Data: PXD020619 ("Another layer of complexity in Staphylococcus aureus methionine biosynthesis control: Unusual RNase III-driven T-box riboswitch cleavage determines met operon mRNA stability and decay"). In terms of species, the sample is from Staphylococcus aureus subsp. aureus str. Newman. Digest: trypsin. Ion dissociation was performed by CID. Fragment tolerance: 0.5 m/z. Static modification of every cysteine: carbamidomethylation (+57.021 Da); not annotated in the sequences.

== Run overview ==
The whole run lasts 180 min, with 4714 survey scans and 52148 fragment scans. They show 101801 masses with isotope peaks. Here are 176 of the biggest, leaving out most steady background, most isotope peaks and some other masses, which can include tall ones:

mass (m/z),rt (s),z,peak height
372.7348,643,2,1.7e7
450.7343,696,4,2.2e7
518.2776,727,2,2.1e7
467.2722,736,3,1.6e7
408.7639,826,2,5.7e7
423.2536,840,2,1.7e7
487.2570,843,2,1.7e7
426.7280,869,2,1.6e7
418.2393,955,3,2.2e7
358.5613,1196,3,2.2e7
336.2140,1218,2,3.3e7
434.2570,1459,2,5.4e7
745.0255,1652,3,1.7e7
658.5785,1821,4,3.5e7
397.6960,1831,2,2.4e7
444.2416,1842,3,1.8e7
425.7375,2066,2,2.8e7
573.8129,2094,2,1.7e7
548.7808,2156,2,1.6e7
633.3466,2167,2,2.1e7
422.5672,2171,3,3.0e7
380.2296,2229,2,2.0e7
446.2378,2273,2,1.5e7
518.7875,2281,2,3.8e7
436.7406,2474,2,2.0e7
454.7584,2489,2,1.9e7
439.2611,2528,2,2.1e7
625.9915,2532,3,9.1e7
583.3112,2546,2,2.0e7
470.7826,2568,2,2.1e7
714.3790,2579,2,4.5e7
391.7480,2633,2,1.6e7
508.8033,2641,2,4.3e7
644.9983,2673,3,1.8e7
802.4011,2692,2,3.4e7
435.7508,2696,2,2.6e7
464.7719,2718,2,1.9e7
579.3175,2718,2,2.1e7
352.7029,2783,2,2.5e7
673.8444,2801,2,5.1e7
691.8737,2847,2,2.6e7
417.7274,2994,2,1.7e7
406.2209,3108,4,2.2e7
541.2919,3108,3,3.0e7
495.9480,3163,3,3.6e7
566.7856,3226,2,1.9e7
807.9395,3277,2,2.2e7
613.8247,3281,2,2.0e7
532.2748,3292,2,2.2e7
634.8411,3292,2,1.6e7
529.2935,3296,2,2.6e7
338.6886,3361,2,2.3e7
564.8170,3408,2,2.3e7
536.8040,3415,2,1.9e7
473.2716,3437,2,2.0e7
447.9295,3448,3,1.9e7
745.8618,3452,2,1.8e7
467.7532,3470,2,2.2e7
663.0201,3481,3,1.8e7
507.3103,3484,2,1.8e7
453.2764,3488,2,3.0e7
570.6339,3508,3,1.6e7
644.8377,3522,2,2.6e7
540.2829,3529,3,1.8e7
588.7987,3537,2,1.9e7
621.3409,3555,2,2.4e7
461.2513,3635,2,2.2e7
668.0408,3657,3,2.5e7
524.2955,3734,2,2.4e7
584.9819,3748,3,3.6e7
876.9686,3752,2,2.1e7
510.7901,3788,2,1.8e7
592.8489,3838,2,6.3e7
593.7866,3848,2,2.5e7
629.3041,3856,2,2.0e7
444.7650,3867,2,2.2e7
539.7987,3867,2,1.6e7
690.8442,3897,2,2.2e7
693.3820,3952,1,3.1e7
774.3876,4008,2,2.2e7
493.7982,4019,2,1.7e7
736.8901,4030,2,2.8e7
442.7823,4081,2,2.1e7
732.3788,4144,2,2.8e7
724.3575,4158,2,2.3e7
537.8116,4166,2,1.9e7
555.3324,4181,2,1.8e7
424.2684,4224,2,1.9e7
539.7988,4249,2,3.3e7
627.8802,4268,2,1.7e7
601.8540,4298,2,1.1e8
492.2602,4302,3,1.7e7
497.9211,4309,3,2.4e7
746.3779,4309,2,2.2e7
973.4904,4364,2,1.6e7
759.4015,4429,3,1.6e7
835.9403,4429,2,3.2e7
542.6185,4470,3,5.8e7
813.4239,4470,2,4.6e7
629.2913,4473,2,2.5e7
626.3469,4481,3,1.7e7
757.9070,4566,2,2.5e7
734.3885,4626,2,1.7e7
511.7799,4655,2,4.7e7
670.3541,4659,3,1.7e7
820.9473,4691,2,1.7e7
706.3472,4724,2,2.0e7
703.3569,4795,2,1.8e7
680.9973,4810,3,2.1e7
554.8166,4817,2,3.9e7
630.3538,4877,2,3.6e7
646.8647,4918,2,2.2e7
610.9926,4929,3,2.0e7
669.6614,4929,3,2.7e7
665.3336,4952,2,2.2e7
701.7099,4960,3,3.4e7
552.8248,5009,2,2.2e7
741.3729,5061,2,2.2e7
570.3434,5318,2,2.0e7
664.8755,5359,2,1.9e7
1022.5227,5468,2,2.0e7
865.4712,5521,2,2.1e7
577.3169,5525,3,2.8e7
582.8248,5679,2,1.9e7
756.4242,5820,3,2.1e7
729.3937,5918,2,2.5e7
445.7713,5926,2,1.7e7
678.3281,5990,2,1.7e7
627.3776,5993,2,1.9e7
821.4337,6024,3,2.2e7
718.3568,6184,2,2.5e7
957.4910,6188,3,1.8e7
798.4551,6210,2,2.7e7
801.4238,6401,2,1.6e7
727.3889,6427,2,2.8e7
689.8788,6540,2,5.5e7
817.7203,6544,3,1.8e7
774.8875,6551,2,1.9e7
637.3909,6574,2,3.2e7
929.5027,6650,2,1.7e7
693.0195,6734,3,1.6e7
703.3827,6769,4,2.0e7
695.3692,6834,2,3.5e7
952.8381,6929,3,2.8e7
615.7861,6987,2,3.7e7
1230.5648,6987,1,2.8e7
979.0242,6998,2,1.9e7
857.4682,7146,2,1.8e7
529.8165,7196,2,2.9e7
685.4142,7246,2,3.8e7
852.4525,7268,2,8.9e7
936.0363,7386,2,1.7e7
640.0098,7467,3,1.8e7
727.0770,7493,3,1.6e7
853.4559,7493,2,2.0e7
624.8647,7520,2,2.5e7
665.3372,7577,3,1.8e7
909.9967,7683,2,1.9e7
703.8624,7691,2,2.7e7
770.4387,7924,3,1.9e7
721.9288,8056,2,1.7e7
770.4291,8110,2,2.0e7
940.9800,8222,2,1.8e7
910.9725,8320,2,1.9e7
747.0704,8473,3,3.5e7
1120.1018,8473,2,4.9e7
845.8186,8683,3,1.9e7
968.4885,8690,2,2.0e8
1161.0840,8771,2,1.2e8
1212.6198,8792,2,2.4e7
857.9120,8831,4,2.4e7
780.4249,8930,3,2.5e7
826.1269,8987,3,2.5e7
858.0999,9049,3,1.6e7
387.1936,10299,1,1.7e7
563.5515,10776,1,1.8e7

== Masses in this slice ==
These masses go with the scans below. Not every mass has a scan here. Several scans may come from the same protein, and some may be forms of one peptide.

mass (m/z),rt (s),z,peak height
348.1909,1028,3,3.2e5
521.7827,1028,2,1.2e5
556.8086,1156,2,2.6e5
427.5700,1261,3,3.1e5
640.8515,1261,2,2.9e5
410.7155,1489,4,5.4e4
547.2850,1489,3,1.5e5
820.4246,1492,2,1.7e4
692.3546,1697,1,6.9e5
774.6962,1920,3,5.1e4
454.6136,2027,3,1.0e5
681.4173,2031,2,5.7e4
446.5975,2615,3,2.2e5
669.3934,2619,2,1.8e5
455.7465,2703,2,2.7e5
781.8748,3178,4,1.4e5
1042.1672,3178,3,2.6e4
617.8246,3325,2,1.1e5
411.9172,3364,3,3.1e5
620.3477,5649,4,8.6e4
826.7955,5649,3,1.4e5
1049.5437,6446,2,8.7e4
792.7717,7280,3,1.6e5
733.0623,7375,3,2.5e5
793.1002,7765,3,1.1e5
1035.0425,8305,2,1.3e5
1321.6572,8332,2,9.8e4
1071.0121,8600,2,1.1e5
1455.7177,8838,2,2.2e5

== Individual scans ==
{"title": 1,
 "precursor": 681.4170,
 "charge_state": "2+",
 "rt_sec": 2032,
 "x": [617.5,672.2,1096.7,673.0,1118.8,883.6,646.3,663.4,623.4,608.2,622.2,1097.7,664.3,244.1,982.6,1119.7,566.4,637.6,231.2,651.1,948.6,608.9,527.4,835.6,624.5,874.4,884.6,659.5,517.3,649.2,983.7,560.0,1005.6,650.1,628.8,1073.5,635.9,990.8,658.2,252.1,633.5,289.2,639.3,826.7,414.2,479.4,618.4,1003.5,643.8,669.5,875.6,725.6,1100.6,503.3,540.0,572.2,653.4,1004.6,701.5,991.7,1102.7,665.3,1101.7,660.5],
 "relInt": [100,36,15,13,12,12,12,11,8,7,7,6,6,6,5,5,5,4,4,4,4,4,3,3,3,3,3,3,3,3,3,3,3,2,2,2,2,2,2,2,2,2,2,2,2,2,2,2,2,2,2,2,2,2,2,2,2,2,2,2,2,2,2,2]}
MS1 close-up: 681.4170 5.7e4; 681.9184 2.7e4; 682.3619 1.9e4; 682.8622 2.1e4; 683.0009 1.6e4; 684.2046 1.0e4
Ions assigned: [(244.1, "y(2) +PK"), (414.2, "y(4) +GL"), (527.4, "y(5) +I"), (826.7, "y(8) +TVV"), (883.6, "y(9) +G"), (982.6, "y(10) +V"), (1096.7, "y(11) +N"), (617.5, "y(12)++ +H"), (479.4, "b(4)"), (835.6, "b(8)"), (948.6, "b(9) +I"), (1005.6, "b(10) +G"), (1118.8, "b(11) +L"), (672.2, "precursor-H2O++"), (884.6, "y(9) 13C"), (983.7, "y(10) 13C"), (1097.7, "y(11) 13C"), (1119.7, "b(11) 13C")]
Best match: KHNVGTVVIGLPK
Chance of being right: 99%
Not ruled out: none in contention

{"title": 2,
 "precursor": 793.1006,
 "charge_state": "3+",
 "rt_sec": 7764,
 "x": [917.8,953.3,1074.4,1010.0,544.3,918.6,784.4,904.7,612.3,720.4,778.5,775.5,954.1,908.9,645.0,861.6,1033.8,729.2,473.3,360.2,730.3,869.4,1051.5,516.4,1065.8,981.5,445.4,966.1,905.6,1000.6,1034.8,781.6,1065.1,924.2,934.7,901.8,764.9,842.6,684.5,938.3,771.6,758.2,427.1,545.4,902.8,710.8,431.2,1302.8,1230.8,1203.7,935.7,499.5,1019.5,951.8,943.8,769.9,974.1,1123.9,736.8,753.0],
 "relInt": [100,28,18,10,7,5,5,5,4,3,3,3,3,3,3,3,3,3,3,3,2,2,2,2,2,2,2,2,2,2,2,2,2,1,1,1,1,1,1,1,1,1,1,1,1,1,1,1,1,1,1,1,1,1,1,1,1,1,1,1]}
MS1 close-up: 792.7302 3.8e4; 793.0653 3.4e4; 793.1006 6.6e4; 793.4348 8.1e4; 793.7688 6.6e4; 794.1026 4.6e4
Ions assigned: [(645.0, "y(12)++"), (869.4, "y(16)++"), (917.8, "y(17)++ +P"), (612.3, "y(17)+++"), (953.3, "y(18)++ +A"), (1010.0, "y(19)++ +L"), (1074.4, "y(20)++ +E"), (360.2, "b(3) +MVE"), (473.3, "b(4) +L"), (544.3, "b(5) +A"), (778.5, "y(15)-H2O++"), (545.4, "b(5) 13C")]
Best match: MVELAPYN[Deamidated]GLPHLVAPVITDVK
Chance of being right: 75%
Not ruled out: none in contention

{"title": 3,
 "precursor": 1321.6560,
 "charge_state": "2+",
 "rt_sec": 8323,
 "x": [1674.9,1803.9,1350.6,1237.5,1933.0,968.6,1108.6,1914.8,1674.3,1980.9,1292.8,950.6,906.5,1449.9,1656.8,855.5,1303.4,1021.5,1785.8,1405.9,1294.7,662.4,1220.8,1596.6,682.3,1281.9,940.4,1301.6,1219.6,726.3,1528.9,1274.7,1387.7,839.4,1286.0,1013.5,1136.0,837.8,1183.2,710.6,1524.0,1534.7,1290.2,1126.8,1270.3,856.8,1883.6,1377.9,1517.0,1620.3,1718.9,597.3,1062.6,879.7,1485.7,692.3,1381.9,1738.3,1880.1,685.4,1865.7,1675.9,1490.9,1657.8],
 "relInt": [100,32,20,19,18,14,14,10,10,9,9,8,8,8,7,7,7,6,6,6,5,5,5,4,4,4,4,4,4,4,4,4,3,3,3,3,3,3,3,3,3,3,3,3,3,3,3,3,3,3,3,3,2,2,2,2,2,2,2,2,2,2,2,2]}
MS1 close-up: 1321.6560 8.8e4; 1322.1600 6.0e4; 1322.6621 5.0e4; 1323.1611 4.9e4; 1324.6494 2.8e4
Ions assigned: [(662.4, "y(5)"), (906.5, "y(7) +ED"), (1021.5, "y(8) +D"), (1108.6, "y(9) +S"), (1237.5, "y(10) +E"), (1350.6, "y(11) +I"), (1449.9, "y(12) +V"), (1674.9, "y(14) +PQ"), (1803.9, "y(15) +E"), (1933.0, "y(16) +E"), (597.3, "b(6)"), (710.6, "b(7) +L"), (839.4, "b(8) +E"), (968.6, "b(9) +E"), (1292.8, "b(12) +PQV"), (1405.9, "b(13) +I"), (1534.7, "b(14) +E"), (1980.9, "b(18)"), (1219.6, "y(10)-H2O"), (1656.8, "y(14)-H2O"), (1785.8, "y(15)-H2O"), (1914.8, "y(16)-H2O"), (950.6, "b(9)-H2O"), (1274.7, "b(12)-H2O"), (1387.7, "b(13)-H2O"), (1517.0, "b(14)-H2O"), (1718.9, "b(16)-H2O"), (1377.9, "a(13)"), (1675.9, "y(14) 13C")]
Best match: LPSVSLLEEPQVIESDEDWITDK
Chance of being right: 99%
Not ruled out: none in contention

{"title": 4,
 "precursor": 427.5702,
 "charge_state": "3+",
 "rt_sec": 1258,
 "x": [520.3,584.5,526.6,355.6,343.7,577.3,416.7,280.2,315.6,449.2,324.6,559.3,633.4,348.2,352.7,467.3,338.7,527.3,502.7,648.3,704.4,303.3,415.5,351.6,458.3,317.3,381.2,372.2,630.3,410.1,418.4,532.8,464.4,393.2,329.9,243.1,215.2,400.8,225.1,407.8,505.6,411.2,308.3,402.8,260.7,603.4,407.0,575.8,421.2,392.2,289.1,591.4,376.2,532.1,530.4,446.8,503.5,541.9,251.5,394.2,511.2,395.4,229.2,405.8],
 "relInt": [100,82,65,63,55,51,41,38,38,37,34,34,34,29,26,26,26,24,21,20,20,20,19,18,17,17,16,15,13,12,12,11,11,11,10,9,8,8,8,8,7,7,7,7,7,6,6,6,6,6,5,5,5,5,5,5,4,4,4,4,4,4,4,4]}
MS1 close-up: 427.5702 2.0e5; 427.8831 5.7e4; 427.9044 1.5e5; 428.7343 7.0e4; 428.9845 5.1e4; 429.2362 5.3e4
Ions assigned: [(348.2, "y(4)"), (449.2, "y(5) +T"), (577.3, "y(7) +GA"), (289.1, "y(7)++"), (648.3, "y(8) +A"), (324.6, "y(8)++"), (541.9, "y(12)++"), (633.4, "b(6)"), (317.3, "b(6)++"), (704.4, "b(7) +A"), (352.7, "b(7)++"), (416.7, "b(9)++ +GA"), (467.3, "b(10)++ +T"), (630.3, "y(8)-H2O"), (464.4, "y(11)-H2O++"), (343.7, "b(7)-H2O++"), (458.3, "b(10)-H2O++"), (372.2, "b(8)-H2O++ or y(9)-H2O++"), (381.2, "y(9)++ or b(8)++"), (520.3, "y(6) or b(5)")]
Best match: TPHALIAGATGSGK
Chance of being right: 99%
Not ruled out: none in contention

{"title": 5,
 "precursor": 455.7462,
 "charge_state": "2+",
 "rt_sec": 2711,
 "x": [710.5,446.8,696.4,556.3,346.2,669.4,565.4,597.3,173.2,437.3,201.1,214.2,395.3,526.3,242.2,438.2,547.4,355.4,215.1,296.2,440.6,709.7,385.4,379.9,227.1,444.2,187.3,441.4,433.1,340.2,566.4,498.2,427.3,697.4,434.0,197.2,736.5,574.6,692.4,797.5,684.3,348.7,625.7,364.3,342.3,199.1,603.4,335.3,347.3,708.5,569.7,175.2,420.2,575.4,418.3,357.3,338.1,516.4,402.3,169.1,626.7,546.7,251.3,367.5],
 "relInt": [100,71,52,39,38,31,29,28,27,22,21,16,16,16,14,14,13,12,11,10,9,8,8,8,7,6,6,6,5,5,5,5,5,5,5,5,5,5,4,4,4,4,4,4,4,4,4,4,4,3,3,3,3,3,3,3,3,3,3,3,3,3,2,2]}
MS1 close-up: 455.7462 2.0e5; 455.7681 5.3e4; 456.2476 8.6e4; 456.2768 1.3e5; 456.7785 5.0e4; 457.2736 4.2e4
Ions assigned: [(175.2, "y(1) +R"), (395.3, "y(3) +GY"), (526.3, "y(4) +M"), (597.3, "y(5) +A"), (696.4, "y(6) +V"), (797.5, "y(7) +T"), (215.1, "b(2) +LT"), (385.4, "b(4) +VA"), (516.4, "b(5) +M"), (736.5, "b(7) +GY"), (197.2, "b(2)-H2O"), (296.2, "b(3)-H2O"), (498.2, "b(5)-H2O"), (187.3, "a(2)"), (357.3, "a(4)"), (446.8, "precursor-H2O++"), (697.4, "y(6) 13C")]
Best match: LTVAMGYR
Chance of being right: 98%
Not ruled out: none in contention

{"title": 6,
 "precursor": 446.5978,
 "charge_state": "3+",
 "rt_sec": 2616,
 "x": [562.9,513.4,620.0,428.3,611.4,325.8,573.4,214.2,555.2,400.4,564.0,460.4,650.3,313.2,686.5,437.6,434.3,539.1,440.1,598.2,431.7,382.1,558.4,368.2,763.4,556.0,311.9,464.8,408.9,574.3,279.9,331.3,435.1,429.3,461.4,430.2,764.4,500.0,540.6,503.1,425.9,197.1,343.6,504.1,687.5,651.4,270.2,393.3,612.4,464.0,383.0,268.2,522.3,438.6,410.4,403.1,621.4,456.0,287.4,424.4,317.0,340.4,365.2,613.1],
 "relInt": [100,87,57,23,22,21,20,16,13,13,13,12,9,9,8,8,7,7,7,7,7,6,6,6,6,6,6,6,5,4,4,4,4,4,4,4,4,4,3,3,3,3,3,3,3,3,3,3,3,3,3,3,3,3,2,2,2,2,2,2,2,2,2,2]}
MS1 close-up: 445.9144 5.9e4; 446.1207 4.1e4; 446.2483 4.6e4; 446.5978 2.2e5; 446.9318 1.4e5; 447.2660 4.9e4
Ions assigned: [(558.4, "y(5)"), (686.5, "y(6) +K"), (400.4, "y(7)++ +L"), (464.8, "y(8)++ +E"), (513.4, "y(9)++ +P"), (562.9, "y(10)++ +V"), (620.0, "y(11)++ +N"), (214.2, "b(2) +VN"), (313.2, "b(3) +V"), (197.1, "b(2)-NH3"), (393.3, "b(4)-NH3"), (687.5, "y(6) 13C")]
Best match: VNVPELKPVQSK
Chance of being right: 99%
Not ruled out: none in contention

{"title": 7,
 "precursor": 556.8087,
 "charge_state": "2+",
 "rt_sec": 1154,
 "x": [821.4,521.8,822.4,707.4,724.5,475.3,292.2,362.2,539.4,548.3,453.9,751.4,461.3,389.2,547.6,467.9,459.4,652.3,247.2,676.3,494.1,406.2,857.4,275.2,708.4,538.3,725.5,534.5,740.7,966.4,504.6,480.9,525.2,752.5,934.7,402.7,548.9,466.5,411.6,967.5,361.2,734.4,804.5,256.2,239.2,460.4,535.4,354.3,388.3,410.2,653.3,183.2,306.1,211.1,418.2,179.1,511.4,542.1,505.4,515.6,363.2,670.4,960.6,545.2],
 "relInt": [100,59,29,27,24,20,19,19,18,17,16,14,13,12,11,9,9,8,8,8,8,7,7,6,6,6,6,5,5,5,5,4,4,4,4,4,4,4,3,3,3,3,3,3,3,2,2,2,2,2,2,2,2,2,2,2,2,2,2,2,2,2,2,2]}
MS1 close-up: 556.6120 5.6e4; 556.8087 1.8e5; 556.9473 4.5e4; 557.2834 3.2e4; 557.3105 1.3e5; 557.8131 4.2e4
Ions assigned: [(362.2, "y(3) +SQK"), (461.3, "y(4) +V"), (707.4, "y(6) +FV"), (354.3, "y(6)++"), (821.4, "y(7) +N"), (475.3, "y(8)++ +K"), (292.2, "b(2) +YK"), (406.2, "b(3) +N"), (652.3, "b(5) +FV"), (751.4, "b(6) +V"), (966.4, "b(8) +SQ"), (804.5, "y(7)-NH3"), (388.3, "b(3)-H2O"), (389.2, "b(3)-NH3"), (734.4, "b(6)-NH3"), (547.6, "precursor-H2O++"), (363.2, "y(3) 13C"), (653.3, "b(5) 13C"), (708.4, "y(6) 13C"), (752.5, "b(6) 13C"), (822.4, "y(7) 13C"), (967.5, "b(8) 13C")]
Best match: YKNFVVSQK
Chance of being right: 99%
Not ruled out: none in contention

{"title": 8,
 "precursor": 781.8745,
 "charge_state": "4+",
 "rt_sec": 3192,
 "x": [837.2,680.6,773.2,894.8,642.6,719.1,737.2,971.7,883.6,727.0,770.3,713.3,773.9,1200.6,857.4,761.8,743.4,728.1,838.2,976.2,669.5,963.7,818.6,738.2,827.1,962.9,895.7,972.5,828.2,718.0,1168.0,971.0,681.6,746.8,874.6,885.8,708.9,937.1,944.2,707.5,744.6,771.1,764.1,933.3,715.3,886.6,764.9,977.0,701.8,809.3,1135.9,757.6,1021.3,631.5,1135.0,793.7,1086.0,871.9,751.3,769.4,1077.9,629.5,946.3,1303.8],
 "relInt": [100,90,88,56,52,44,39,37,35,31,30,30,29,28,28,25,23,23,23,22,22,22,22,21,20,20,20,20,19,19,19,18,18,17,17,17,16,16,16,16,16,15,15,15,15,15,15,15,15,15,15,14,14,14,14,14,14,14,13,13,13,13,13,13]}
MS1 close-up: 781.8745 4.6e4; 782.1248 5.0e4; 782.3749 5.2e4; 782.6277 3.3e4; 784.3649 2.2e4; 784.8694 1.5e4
Ions assigned: [(680.6, "y(11)++"), (737.2, "y(12)++ +L"), (793.7, "y(13)++ +L"), (837.2, "y(14)++ +S"), (894.8, "y(15)++ +D"), (642.6, "y(16)+++ +H"), (1077.9, "y(18)++ +ND"), (719.1, "y(18)+++"), (629.5, "b(5)"), (743.4, "b(6) +N"), (971.7, "b(8) +ID"), (1200.6, "b(10) +ND"), (669.5, "b(11)++ +H"), (727.0, "b(12)++ +D"), (770.3, "b(13)++ +S"), (827.1, "b(14)++ +L"), (883.6, "b(15)++ +L"), (972.5, "b(8) 13C")]
Best match: RQESQNIDNDHDSLLPQNNDIYSRPR
Chance of being right: 99%
Not ruled out: none in contention

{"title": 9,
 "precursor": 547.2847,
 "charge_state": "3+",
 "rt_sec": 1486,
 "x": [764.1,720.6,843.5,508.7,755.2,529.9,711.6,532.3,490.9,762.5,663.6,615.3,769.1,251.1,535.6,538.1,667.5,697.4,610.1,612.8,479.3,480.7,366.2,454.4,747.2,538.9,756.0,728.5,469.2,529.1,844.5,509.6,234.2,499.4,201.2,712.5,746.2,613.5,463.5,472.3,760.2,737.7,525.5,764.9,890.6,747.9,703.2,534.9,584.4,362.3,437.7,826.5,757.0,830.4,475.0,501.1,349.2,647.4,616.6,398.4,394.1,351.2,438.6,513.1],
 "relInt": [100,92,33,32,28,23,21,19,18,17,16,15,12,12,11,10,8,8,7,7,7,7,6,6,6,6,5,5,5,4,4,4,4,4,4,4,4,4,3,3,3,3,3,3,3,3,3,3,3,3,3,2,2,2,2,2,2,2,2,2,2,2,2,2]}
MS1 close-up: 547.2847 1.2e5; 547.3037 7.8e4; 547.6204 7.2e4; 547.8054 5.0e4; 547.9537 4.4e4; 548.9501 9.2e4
Ions assigned: [(469.2, "y(4)"), (584.4, "y(5) +D"), (697.4, "y(6) +L"), (826.5, "y(7) +E"), (612.8, "y(10)++ +ERL"), (663.6, "y(11)++ +T"), (720.6, "y(12)++ +N"), (764.1, "y(13)++ +S"), (201.2, "b(2) +IS"), (472.3, "b(8)++"), (711.6, "y(12)-H2O++"), (755.2, "y(13)-H2O++ or y(13)-NH3++")]
Best match: ISNTERLELDNAHK
Chance of being right: 99%
Not ruled out: none in contention

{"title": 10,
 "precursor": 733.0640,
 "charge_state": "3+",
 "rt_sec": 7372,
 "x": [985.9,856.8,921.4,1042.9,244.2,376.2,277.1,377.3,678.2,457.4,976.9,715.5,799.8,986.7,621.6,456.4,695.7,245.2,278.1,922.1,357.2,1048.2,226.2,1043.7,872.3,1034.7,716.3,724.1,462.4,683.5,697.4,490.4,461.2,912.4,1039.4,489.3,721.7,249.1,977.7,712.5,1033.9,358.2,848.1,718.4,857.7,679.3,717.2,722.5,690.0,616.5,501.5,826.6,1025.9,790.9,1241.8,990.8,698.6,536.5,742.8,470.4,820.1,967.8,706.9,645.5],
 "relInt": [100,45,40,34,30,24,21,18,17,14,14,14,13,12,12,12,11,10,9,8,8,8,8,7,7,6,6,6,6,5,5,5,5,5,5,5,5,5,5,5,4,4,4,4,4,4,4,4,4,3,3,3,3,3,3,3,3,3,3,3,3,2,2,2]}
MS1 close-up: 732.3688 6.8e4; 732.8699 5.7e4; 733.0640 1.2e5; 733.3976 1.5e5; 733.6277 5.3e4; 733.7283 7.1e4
Ions assigned: [(501.5, "y(4)"), (616.5, "y(5) +D"), (715.5, "y(6) +V"), (536.5, "y(9)++ +DQL"), (1241.8, "y(11) +GI"), (678.2, "y(12)++ +L"), (799.8, "y(14)++ +NE"), (856.8, "y(15)++ +N"), (921.4, "y(16)++ +E"), (985.9, "y(17)++ +E"), (1042.9, "y(18)++ +N"), (695.7, "y(18)+++"), (357.2, "b(3) +INE"), (621.6, "y(11)++ or b(11)++"), (976.9, "y(17)-H2O++ or y(17)-NH3++")]
Best match: INEENNELGIDQLVDIIKK
Chance of being right: 99%
Not ruled out: none in contention

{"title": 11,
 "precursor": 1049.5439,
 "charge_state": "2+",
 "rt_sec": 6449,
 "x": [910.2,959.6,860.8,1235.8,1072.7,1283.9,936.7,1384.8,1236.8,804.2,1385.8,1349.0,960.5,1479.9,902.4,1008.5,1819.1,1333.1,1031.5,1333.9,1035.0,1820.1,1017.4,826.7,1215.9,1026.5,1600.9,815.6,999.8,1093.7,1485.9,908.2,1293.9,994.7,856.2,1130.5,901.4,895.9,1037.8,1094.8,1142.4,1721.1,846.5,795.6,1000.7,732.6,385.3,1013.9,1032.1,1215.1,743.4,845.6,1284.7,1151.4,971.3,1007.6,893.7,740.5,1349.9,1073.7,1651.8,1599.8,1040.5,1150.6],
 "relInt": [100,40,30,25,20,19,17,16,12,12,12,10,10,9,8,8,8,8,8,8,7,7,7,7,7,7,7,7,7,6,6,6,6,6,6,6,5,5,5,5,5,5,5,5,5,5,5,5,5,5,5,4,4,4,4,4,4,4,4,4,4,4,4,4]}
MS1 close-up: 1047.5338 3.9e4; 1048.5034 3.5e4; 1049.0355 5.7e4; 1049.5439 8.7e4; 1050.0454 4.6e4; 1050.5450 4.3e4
Ions assigned: [(385.3, "y(3) +PIR"), (815.6, "y(7)"), (902.4, "y(8) +S"), (959.6, "y(9) +G"), (1072.7, "y(10) +L"), (1235.8, "y(11) +Y"), (1349.0, "y(12) +L"), (1479.9, "y(13) +M"), (1651.8, "y(15) +GD"), (826.7, "y(15)++"), (908.2, "y(16)++ +Y"), (936.7, "y(17)++ +G"), (1026.5, "b(9)"), (845.6, "b(8)-H2O"), (846.5, "b(8)-NH3"), (1008.5, "b(9)-H2O"), (960.5, "y(9) 13C"), (1073.7, "y(10) 13C"), (1236.8, "y(11) 13C"), (1349.9, "y(12) 13C")]
Best match: LLGYGDMLYLGSGMNKPIR
Chance of being right: 99%
Not ruled out: none in contention

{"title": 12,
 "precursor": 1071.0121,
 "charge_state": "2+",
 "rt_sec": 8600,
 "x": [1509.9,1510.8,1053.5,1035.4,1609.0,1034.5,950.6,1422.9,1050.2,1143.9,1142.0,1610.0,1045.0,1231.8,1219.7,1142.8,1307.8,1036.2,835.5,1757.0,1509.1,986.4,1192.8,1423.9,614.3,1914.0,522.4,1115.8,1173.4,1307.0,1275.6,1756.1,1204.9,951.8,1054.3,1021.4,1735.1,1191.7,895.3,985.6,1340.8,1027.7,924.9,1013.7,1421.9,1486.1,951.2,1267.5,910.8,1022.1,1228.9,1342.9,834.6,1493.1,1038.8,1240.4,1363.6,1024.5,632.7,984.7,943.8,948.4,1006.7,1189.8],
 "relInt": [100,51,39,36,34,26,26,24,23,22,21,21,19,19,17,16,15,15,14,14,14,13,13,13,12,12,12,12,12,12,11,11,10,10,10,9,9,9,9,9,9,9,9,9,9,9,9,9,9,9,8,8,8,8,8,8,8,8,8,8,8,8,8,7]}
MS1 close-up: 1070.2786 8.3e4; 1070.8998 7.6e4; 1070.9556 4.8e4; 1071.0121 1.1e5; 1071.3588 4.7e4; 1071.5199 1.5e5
Ions assigned: [(522.4, "y(4)"), (835.5, "y(7) +DVV"), (950.6, "y(8) +D"), (1192.8, "y(10) +EI"), (1307.8, "y(11) +D"), (1422.9, "y(12) +D"), (1509.9, "y(13) +S"), (1609.0, "y(14) +V"), (1756.1, "y(15) +F"), (1914.0, "y(17) +GT"), (632.7, "b(6)"), (834.6, "b(8) +SD"), (1191.7, "b(11) +DEI"), (1421.9, "b(13) +DD"), (1735.1, "b(16) +VVD"), (614.3, "b(6)-H2O"), (1423.9, "y(12) 13C"), (1510.8, "y(13) 13C"), (1610.0, "y(14) 13C"), (1757.0, "y(15) 13C")]
Best match: VQGTFVSDDEIDDVVDFIK
Chance of being right: 90%
Not ruled out: none in contention

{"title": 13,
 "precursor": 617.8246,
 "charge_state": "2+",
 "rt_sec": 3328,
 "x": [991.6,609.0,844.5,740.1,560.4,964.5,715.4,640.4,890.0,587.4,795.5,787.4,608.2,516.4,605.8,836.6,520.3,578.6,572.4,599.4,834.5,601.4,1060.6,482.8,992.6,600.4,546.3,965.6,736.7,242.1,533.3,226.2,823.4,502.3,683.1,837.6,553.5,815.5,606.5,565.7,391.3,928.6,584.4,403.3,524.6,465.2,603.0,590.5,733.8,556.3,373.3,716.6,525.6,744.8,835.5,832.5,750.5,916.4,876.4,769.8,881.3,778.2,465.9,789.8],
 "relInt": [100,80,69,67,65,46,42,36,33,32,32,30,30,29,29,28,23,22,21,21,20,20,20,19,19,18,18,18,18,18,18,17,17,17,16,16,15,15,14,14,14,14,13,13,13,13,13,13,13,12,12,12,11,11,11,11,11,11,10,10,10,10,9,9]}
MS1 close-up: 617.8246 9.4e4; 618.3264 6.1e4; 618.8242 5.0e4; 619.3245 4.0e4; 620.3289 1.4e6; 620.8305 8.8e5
Ions assigned: [(403.3, "y(3) +IDR"), (516.4, "y(4) +L"), (587.4, "y(5) +A"), (715.4, "y(6) +Q"), (844.5, "y(7) +E"), (991.6, "y(8) +F"), (560.4, "y(9)++ +K"), (391.3, "b(3) +DKF"), (520.3, "b(4) +E"), (832.5, "b(7) +QAL"), (1060.6, "b(9) +ID"), (226.2, "b(2)-H2O"), (373.3, "b(3)-H2O"), (502.3, "b(4)-H2O"), (928.6, "b(8)-NH3"), (609.0, "precursor-H2O++"), (992.6, "y(8) 13C")]
Best match: DKFEQALIDR
Chance of being right: 99%
Not ruled out: none in contention

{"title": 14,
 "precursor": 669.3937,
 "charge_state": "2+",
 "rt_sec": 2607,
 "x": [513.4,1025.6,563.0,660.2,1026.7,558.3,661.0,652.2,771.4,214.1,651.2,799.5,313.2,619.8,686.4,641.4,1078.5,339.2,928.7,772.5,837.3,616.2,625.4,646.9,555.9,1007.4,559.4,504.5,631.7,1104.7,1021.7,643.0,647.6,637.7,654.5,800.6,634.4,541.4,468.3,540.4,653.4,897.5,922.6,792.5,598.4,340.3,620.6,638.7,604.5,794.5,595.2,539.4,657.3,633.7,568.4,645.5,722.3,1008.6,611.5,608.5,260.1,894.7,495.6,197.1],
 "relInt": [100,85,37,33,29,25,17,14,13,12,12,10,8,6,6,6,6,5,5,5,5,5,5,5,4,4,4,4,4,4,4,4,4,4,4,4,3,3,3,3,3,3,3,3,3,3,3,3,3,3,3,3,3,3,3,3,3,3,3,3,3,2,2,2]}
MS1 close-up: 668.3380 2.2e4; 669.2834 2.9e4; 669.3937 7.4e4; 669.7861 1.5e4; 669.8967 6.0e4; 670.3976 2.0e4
The same neutral mass as scan 6, at another charge and at about the same time. Shared peaks include that scan's b(2), b(3), y(5), y(6), y(9)++, y(10)++ and y(11)++.
Ions assigned: [(558.3, "y(5)"), (686.4, "y(6) +K"), (799.5, "y(7) +L"), (1025.6, "y(9) +PE"), (513.4, "y(9)++"), (563.0, "y(10)++ +V"), (619.8, "y(11)++ +N"), (214.1, "b(2) +VN"), (313.2, "b(3) +V"), (539.4, "b(5) +PE"), (1104.7, "b(10)"), (540.4, "y(5)-H2O"), (197.1, "b(2)-NH3"), (634.4, "b(6)-H2O"), (660.2, "precursor-H2O++"), (559.4, "y(5) 13C"), (800.6, "y(7) 13C"), (1026.7, "y(9) 13C")]
Best match: VNVPELKPVQSK
Chance of being right: 99%
Not ruled out: none in contention

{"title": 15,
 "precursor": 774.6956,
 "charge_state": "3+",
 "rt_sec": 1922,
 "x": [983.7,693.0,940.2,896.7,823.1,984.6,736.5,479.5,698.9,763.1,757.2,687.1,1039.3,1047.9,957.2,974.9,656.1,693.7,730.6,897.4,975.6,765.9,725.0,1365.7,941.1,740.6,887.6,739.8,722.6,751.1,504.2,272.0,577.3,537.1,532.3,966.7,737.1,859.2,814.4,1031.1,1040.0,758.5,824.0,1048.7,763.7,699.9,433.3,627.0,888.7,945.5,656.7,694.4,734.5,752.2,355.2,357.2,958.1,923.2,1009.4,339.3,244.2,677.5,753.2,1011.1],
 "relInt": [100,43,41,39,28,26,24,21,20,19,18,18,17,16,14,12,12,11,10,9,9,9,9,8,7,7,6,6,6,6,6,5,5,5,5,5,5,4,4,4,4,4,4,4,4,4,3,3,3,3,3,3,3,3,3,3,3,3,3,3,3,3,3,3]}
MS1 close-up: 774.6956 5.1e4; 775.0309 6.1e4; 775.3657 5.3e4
Ions assigned: [(957.2, "y(8)"), (479.5, "y(8)++"), (722.6, "y(12)++"), (823.1, "y(14)++ +SN"), (896.7, "y(15)++ +F"), (940.2, "y(16)++ +S"), (983.7, "y(17)++ +S"), (656.1, "y(17)+++"), (1047.9, "y(18)++ +Q"), (698.9, "y(18)+++"), (736.5, "y(19)+++ +L"), (357.2, "b(3) +DLQ"), (504.2, "b(9)++"), (1365.7, "b(12) +NED"), (730.6, "y(19)-H2O+++"), (725.0, "b(13)-H2O++"), (693.0, "y(18)-H2O+++ or y(18)-NH3+++"), (974.9, "y(17)-H2O++ or y(17)-NH3++"), (958.1, "y(8) 13C")]
Best match: DLQSSFSNKNEDTANENRPR
Chance of being right: 99%
Not ruled out: none in contention

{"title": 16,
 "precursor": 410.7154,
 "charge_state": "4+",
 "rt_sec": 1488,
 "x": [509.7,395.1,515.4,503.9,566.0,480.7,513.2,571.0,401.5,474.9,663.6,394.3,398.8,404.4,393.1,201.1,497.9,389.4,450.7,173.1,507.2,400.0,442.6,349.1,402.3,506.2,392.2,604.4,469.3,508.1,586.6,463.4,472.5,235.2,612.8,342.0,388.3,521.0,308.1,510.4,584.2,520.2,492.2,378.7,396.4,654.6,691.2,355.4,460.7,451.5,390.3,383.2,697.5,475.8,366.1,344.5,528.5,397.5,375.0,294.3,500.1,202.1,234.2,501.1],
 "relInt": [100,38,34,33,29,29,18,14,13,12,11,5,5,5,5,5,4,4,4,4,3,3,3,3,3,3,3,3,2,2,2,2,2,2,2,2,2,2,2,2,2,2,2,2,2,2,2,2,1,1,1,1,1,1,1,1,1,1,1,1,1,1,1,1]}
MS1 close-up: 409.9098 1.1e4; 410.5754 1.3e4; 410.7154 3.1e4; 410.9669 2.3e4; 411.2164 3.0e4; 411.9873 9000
Same neutral mass as scan 9, in a different charge state and at about the same time. Recurring here: scan 9's b(2), y(4), y(10)++ and y(11)++.
Ions assigned: [(469.3, "y(4)"), (612.8, "y(10)++"), (663.6, "y(11)++ +T"), (480.7, "y(12)+++ +N"), (509.7, "y(13)+++ +S"), (201.1, "b(2) +IS"), (173.1, "a(2)")]
Best match: ISNTERLELDNAHK
Chance of being right: 99%
Not ruled out: none in contention

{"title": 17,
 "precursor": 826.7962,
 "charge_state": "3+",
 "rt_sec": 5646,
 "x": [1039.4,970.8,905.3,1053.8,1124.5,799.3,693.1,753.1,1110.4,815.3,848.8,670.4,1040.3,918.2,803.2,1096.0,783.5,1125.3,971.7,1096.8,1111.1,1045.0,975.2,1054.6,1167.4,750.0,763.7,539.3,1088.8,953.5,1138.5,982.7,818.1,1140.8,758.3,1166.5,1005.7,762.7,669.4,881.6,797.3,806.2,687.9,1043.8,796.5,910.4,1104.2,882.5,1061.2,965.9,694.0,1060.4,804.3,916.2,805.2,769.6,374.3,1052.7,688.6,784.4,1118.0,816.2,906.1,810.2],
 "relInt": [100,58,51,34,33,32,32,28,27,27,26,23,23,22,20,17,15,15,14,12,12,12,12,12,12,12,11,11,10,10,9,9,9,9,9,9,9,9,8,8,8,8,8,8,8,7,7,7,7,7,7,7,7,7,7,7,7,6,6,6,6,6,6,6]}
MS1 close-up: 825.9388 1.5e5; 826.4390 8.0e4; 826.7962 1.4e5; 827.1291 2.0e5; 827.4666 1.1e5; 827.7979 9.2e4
Ions assigned: [(1043.8, "y(10)"), (1140.8, "y(11) +P"), (763.7, "y(14)++ +TQR"), (799.3, "y(15)++ +A"), (848.8, "y(16)++ +V"), (905.3, "y(17)++ +L"), (970.8, "y(18)++ +M"), (1039.4, "y(19)++ +H"), (693.1, "y(19)+++"), (1096.0, "y(20)++ +I"), (1124.5, "y(21)++ +G"), (750.0, "y(21)+++"), (539.3, "b(5)"), (670.4, "b(6) +M"), (783.5, "b(7) +L"), (953.5, "b(9) +VA"), (918.2, "b(17)++"), (1053.8, "b(20)++ +ITG"), (1110.4, "b(21)++ +L"), (753.1, "b(14)-H2O++"), (374.3, "a(4)"), (784.4, "b(7) 13C")]
Best match: ACGIHMLVATQRPSVNVITGLIK
Chance of being right: 99%
Not ruled out: none in contention

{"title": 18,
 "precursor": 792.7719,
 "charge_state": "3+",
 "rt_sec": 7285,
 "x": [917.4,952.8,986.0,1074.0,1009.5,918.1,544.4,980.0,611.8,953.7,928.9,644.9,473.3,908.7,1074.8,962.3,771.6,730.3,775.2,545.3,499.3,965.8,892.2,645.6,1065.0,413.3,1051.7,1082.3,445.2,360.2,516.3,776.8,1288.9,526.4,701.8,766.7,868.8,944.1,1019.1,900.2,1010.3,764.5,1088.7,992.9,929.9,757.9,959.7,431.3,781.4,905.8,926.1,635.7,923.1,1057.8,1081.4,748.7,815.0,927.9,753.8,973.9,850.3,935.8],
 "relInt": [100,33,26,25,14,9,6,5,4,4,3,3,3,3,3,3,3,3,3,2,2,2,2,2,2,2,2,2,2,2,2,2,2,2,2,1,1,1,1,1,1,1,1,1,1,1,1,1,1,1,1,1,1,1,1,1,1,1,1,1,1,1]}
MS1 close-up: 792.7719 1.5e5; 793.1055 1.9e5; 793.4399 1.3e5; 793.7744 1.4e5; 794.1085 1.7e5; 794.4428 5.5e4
Ions assigned: [(771.6, "y(7)"), (644.9, "y(12)++"), (730.3, "y(14)++ +GL"), (917.4, "y(17)++ +PYN"), (611.8, "y(17)+++"), (952.8, "y(18)++ +A"), (1009.5, "y(19)++ +L"), (1074.0, "y(20)++ +E"), (473.3, "b(4)"), (544.4, "b(5) +A"), (545.3, "b(5) 13C")]
Best match: MVELAPYNGLPHLVAPVITDVK
Chance of being right: 90%
Not ruled out: none in contention

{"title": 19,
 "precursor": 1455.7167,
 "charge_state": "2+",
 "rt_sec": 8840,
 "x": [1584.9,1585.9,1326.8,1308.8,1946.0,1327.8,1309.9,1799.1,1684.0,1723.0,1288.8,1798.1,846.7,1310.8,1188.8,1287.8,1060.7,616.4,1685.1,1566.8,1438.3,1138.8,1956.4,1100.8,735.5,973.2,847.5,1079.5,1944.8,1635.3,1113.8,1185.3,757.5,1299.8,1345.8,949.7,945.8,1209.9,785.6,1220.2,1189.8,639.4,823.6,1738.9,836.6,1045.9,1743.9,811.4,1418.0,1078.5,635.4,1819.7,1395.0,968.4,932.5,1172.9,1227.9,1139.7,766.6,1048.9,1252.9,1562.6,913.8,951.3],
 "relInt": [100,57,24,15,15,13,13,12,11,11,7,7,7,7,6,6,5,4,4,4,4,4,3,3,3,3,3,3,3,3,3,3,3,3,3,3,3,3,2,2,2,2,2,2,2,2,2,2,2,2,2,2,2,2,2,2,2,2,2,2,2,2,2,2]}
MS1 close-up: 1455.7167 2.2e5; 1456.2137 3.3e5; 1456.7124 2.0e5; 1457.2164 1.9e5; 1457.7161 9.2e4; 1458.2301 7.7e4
Ions assigned: [(616.4, "y(6)"), (846.7, "y(8) +TE"), (945.8, "y(9) +V"), (1060.7, "y(10) +D"), (1188.8, "y(11) +Q"), (1287.8, "y(12) +V"), (1584.9, "y(15) +PAE"), (1684.0, "y(16) +V"), (1798.1, "y(17) +N"), (973.2, "y(18)++ +F"), (1220.2, "y(22)++"), (1326.8, "b(11)"), (1723.0, "b(15)"), (735.5, "y(14)-H2O++"), (639.4, "b(6)-NH3"), (785.6, "b(7)-H2O"), (949.7, "b(8)-NH3"), (1308.8, "b(11)-H2O"), (847.5, "y(8) 13C"), (1189.8, "y(11) 13C"), (1327.8, "b(11) 13C"), (1585.9, "y(15) 13C"), (1685.1, "y(16) 13C")]
Best match: ELNDALFYFNVPAEVQDVTEGPSVTR
Chance of being right: 90%
Not ruled out: none in contention

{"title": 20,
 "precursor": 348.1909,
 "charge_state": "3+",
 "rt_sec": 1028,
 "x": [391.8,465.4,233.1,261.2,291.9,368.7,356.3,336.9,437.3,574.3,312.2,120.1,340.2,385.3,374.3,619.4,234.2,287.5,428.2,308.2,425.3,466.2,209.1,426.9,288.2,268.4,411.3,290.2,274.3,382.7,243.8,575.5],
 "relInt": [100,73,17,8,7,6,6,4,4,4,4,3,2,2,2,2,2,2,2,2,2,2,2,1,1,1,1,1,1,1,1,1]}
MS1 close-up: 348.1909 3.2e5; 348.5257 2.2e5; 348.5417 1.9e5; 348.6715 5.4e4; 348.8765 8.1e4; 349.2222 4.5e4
Ions assigned: [(574.3, "y(4)"), (356.3, "y(5)++ +H"), (391.8, "y(6)++ +A"), (465.4, "y(7)++ +F"), (261.2, "b(2) +LF"), (233.1, "a(2)"), (120.1, "imm F"), (575.5, "y(4) 13C")]
Best match: LFAHYHVR
Chance of being right: 99%
Not ruled out: none in contention

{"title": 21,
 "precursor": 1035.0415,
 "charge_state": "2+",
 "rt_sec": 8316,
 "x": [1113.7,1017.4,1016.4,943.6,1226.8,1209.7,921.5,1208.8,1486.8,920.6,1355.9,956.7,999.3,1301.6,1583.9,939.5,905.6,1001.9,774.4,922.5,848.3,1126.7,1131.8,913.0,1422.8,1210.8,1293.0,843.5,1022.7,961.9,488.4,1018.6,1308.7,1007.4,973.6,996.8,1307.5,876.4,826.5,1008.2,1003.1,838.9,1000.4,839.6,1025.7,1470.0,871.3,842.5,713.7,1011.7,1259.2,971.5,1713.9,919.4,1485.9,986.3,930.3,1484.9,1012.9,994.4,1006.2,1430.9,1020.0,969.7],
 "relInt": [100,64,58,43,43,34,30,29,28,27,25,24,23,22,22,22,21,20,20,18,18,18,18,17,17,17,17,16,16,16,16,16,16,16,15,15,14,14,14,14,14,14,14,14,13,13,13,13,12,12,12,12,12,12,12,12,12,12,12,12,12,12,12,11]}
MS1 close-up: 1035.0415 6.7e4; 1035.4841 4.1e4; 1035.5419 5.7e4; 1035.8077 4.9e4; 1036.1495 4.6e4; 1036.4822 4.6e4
Ions assigned: [(488.4, "y(4)"), (943.6, "y(8)"), (1113.7, "y(10) +GI"), (1226.8, "y(11) +L"), (1355.9, "y(12) +E"), (1470.0, "y(13) +N"), (1583.9, "y(14) +N"), (843.5, "b(7)"), (956.7, "b(8) +L"), (1126.7, "b(10) +GI"), (1208.8, "y(11)-H2O"), (1209.7, "y(11)-NH3"), (826.5, "b(7)-NH3"), (939.5, "b(8)-NH3"), (1210.8, "y(11)-NH3 13C")]
Best match: INEENNELGIDQLVDIIK
Chance of being right: 90%
Not ruled out: none in contention

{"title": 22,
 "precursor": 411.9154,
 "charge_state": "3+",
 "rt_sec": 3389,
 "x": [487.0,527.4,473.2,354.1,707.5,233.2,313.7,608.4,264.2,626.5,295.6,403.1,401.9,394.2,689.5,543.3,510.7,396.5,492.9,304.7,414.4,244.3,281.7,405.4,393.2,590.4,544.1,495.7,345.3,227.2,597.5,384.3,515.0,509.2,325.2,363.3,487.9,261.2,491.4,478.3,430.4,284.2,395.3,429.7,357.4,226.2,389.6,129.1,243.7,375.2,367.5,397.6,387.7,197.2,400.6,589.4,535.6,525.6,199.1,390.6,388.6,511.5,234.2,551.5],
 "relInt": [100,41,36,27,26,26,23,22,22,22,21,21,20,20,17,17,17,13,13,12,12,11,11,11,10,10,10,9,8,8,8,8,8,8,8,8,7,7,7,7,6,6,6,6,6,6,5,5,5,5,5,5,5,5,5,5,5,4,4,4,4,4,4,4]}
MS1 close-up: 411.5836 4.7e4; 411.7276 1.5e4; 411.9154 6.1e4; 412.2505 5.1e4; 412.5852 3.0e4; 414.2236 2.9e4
Against scan 1, this peptide measures about 128.10 Da lighter. Shared peaks include scan 1's y(2), y(4) and y(5). Shifted by that mass: that scan's b(8) to 707.5 (b(7) here).
Ions assigned: [(244.3, "y(2) +PK"), (357.4, "y(3) +L"), (414.4, "y(4) +G"), (527.4, "y(5) +I"), (264.2, "y(5)++"), (626.5, "y(6) +V"), (313.7, "y(6)++"), (363.3, "y(7)++ +V"), (509.2, "b(5)"), (608.4, "b(6) +V"), (304.7, "b(6)++"), (707.5, "b(7) +V"), (495.7, "b(10)++ +IGL"), (129.1, "y(1)-H2O"), (226.2, "y(2)-H2O"), (227.2, "y(2)-NH3"), (689.5, "b(7)-H2O"), (345.3, "b(7)-H2O++"), (401.9, "b(8)-H2O++"), (487.0, "b(10)-H2O++")]
Best match: HNVGTVVIGLPK
Chance of being right: 99%
Not ruled out: none in contention

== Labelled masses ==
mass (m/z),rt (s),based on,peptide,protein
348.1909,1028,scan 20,LFAHYHVR,FtsK/SpoIIIE (DNA translocase stage III) family protein (A0A0H3K908)
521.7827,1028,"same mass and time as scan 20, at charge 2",LFAHYHVR,FtsK/SpoIIIE (DNA translocase stage III) family protein (A0A0H3K908)
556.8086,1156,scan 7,YKNFVVSQK,ABC transporter ATP-binding protein (A0A0H3KEV4)
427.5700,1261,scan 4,TPHALIAGATGSGK,FtsK/SpoIIIE (DNA translocase stage III) family protein (A0A0H3K908)
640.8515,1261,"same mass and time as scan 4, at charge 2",TPHALIAGATGSGK,FtsK/SpoIIIE (DNA translocase stage III) family protein (A0A0H3K908)
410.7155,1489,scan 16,ISNTERLELDNAHK,ABC transporter ATP-binding protein (A0A0H3KEV4)
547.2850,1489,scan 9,ISNTERLELDNAHK,ABC transporter ATP-binding protein (A0A0H3KEV4)
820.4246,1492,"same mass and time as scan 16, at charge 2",ISNTERLELDNAHK,ABC transporter ATP-binding protein (A0A0H3KEV4)
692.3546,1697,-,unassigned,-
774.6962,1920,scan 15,DLQSSFSNKNEDTANENRPR,FtsK/SpoIIIE (DNA translocase stage III) family protein (A0A0H3K908)
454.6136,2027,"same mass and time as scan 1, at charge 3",KHNVGTVVIGLPK,NWMN_1517
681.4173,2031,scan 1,KHNVGTVVIGLPK,NWMN_1517
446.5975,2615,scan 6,VNVPELKPVQSK,FtsK/SpoIIIE (DNA translocase stage III) family protein (A0A0H3K908)
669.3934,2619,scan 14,VNVPELKPVQSK,FtsK/SpoIIIE (DNA translocase stage III) family protein (A0A0H3K908)
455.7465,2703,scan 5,LTVAMGYR,FtsK/SpoIIIE (DNA translocase stage III) family protein (A0A0H3K908)
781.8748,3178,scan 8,RQESQNIDNDHDSLLPQNNDIYSRPR,FtsK/SpoIIIE (DNA translocase stage III) family protein (A0A0H3K908)
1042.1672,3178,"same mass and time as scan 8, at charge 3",RQESQNIDNDHDSLLPQNNDIYSRPR,FtsK/SpoIIIE (DNA translocase stage III) family protein (A0A0H3K908)
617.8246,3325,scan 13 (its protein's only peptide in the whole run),DKFEQALIDR,Betaine-aldehyde dehydrogenase (A0A0H3KJ30) (rests on one peptide)
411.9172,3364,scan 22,HNVGTVVIGLPK,NWMN_1517
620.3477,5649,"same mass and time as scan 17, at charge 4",ACGIHMLVATQRPSVNVITGLIK,FtsK/SpoIIIE (DNA translocase stage III) family protein (A0A0H3K908)
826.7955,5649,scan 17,ACGIHMLVATQRPSVNVITGLIK,FtsK/SpoIIIE (DNA translocase stage III) family protein (A0A0H3K908)
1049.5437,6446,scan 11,LLGYGDMLYLGSGMNKPIR,FtsK/SpoIIIE (DNA translocase stage III) family protein (A0A0H3K908)
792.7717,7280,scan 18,MVELAPYNGLPHLVAPVITDVK,FtsK/SpoIIIE (DNA translocase stage III) family protein (A0A0H3K908)
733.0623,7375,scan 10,INEENNELGIDQLVDIIKK,NWMN_1517
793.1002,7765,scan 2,MVELAPYN[Deamidated]GLPHLVAPVITDVK (uncertain),"FtsK/SpoIIIE (DNA translocase stage III) family protein (A0A0H3K908), if the peptide is right"
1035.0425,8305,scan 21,INEENNELGIDQLVDIIK,NWMN_1517
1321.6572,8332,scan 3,LPSVSLLEEPQVIESDEDWITDK,FtsK/SpoIIIE (DNA translocase stage III) family protein (A0A0H3K908)
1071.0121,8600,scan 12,VQGTFVSDDEIDDVVDFIK,FtsK/SpoIIIE (DNA translocase stage III) family protein (A0A0H3K908)
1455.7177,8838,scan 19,ELNDALFYFNVPAEVQDVTEGPSVTR,FtsK/SpoIIIE (DNA translocase stage III) family protein (A0A0H3K908)

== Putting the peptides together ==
- Scans 1, 10, 21 and 22: 4 peptides of Putative pre-16S rRNA nuclease (NWMN_1517, A6QHF7). These scans cover residues 36-66 of its 142 residues.
- Scans 3, 4, 5, 6, 8, 11, 12, 14, 15, 17, 18, 19 and 20: 12 peptides of FtsK/SpoIIIE (DNA translocase stage III) family protein (NWMN_1634, A0A0H3K908). These scans cover residues 26-51, 632-643, 770-789, 816-838, 841-866, 938-945, 958-971, 1000-1021, 1040-1047, 1096-1118 and 1147-1184 of its 1274 residues. Scan 2 may belong here too.
- Scans 7, 9 and 16: 2 peptides of ABC transporter ATP-binding protein (NWMN_0613, A0A0H3KEV4). These scans cover residues 210-223 and 564-572 of its 575 residues.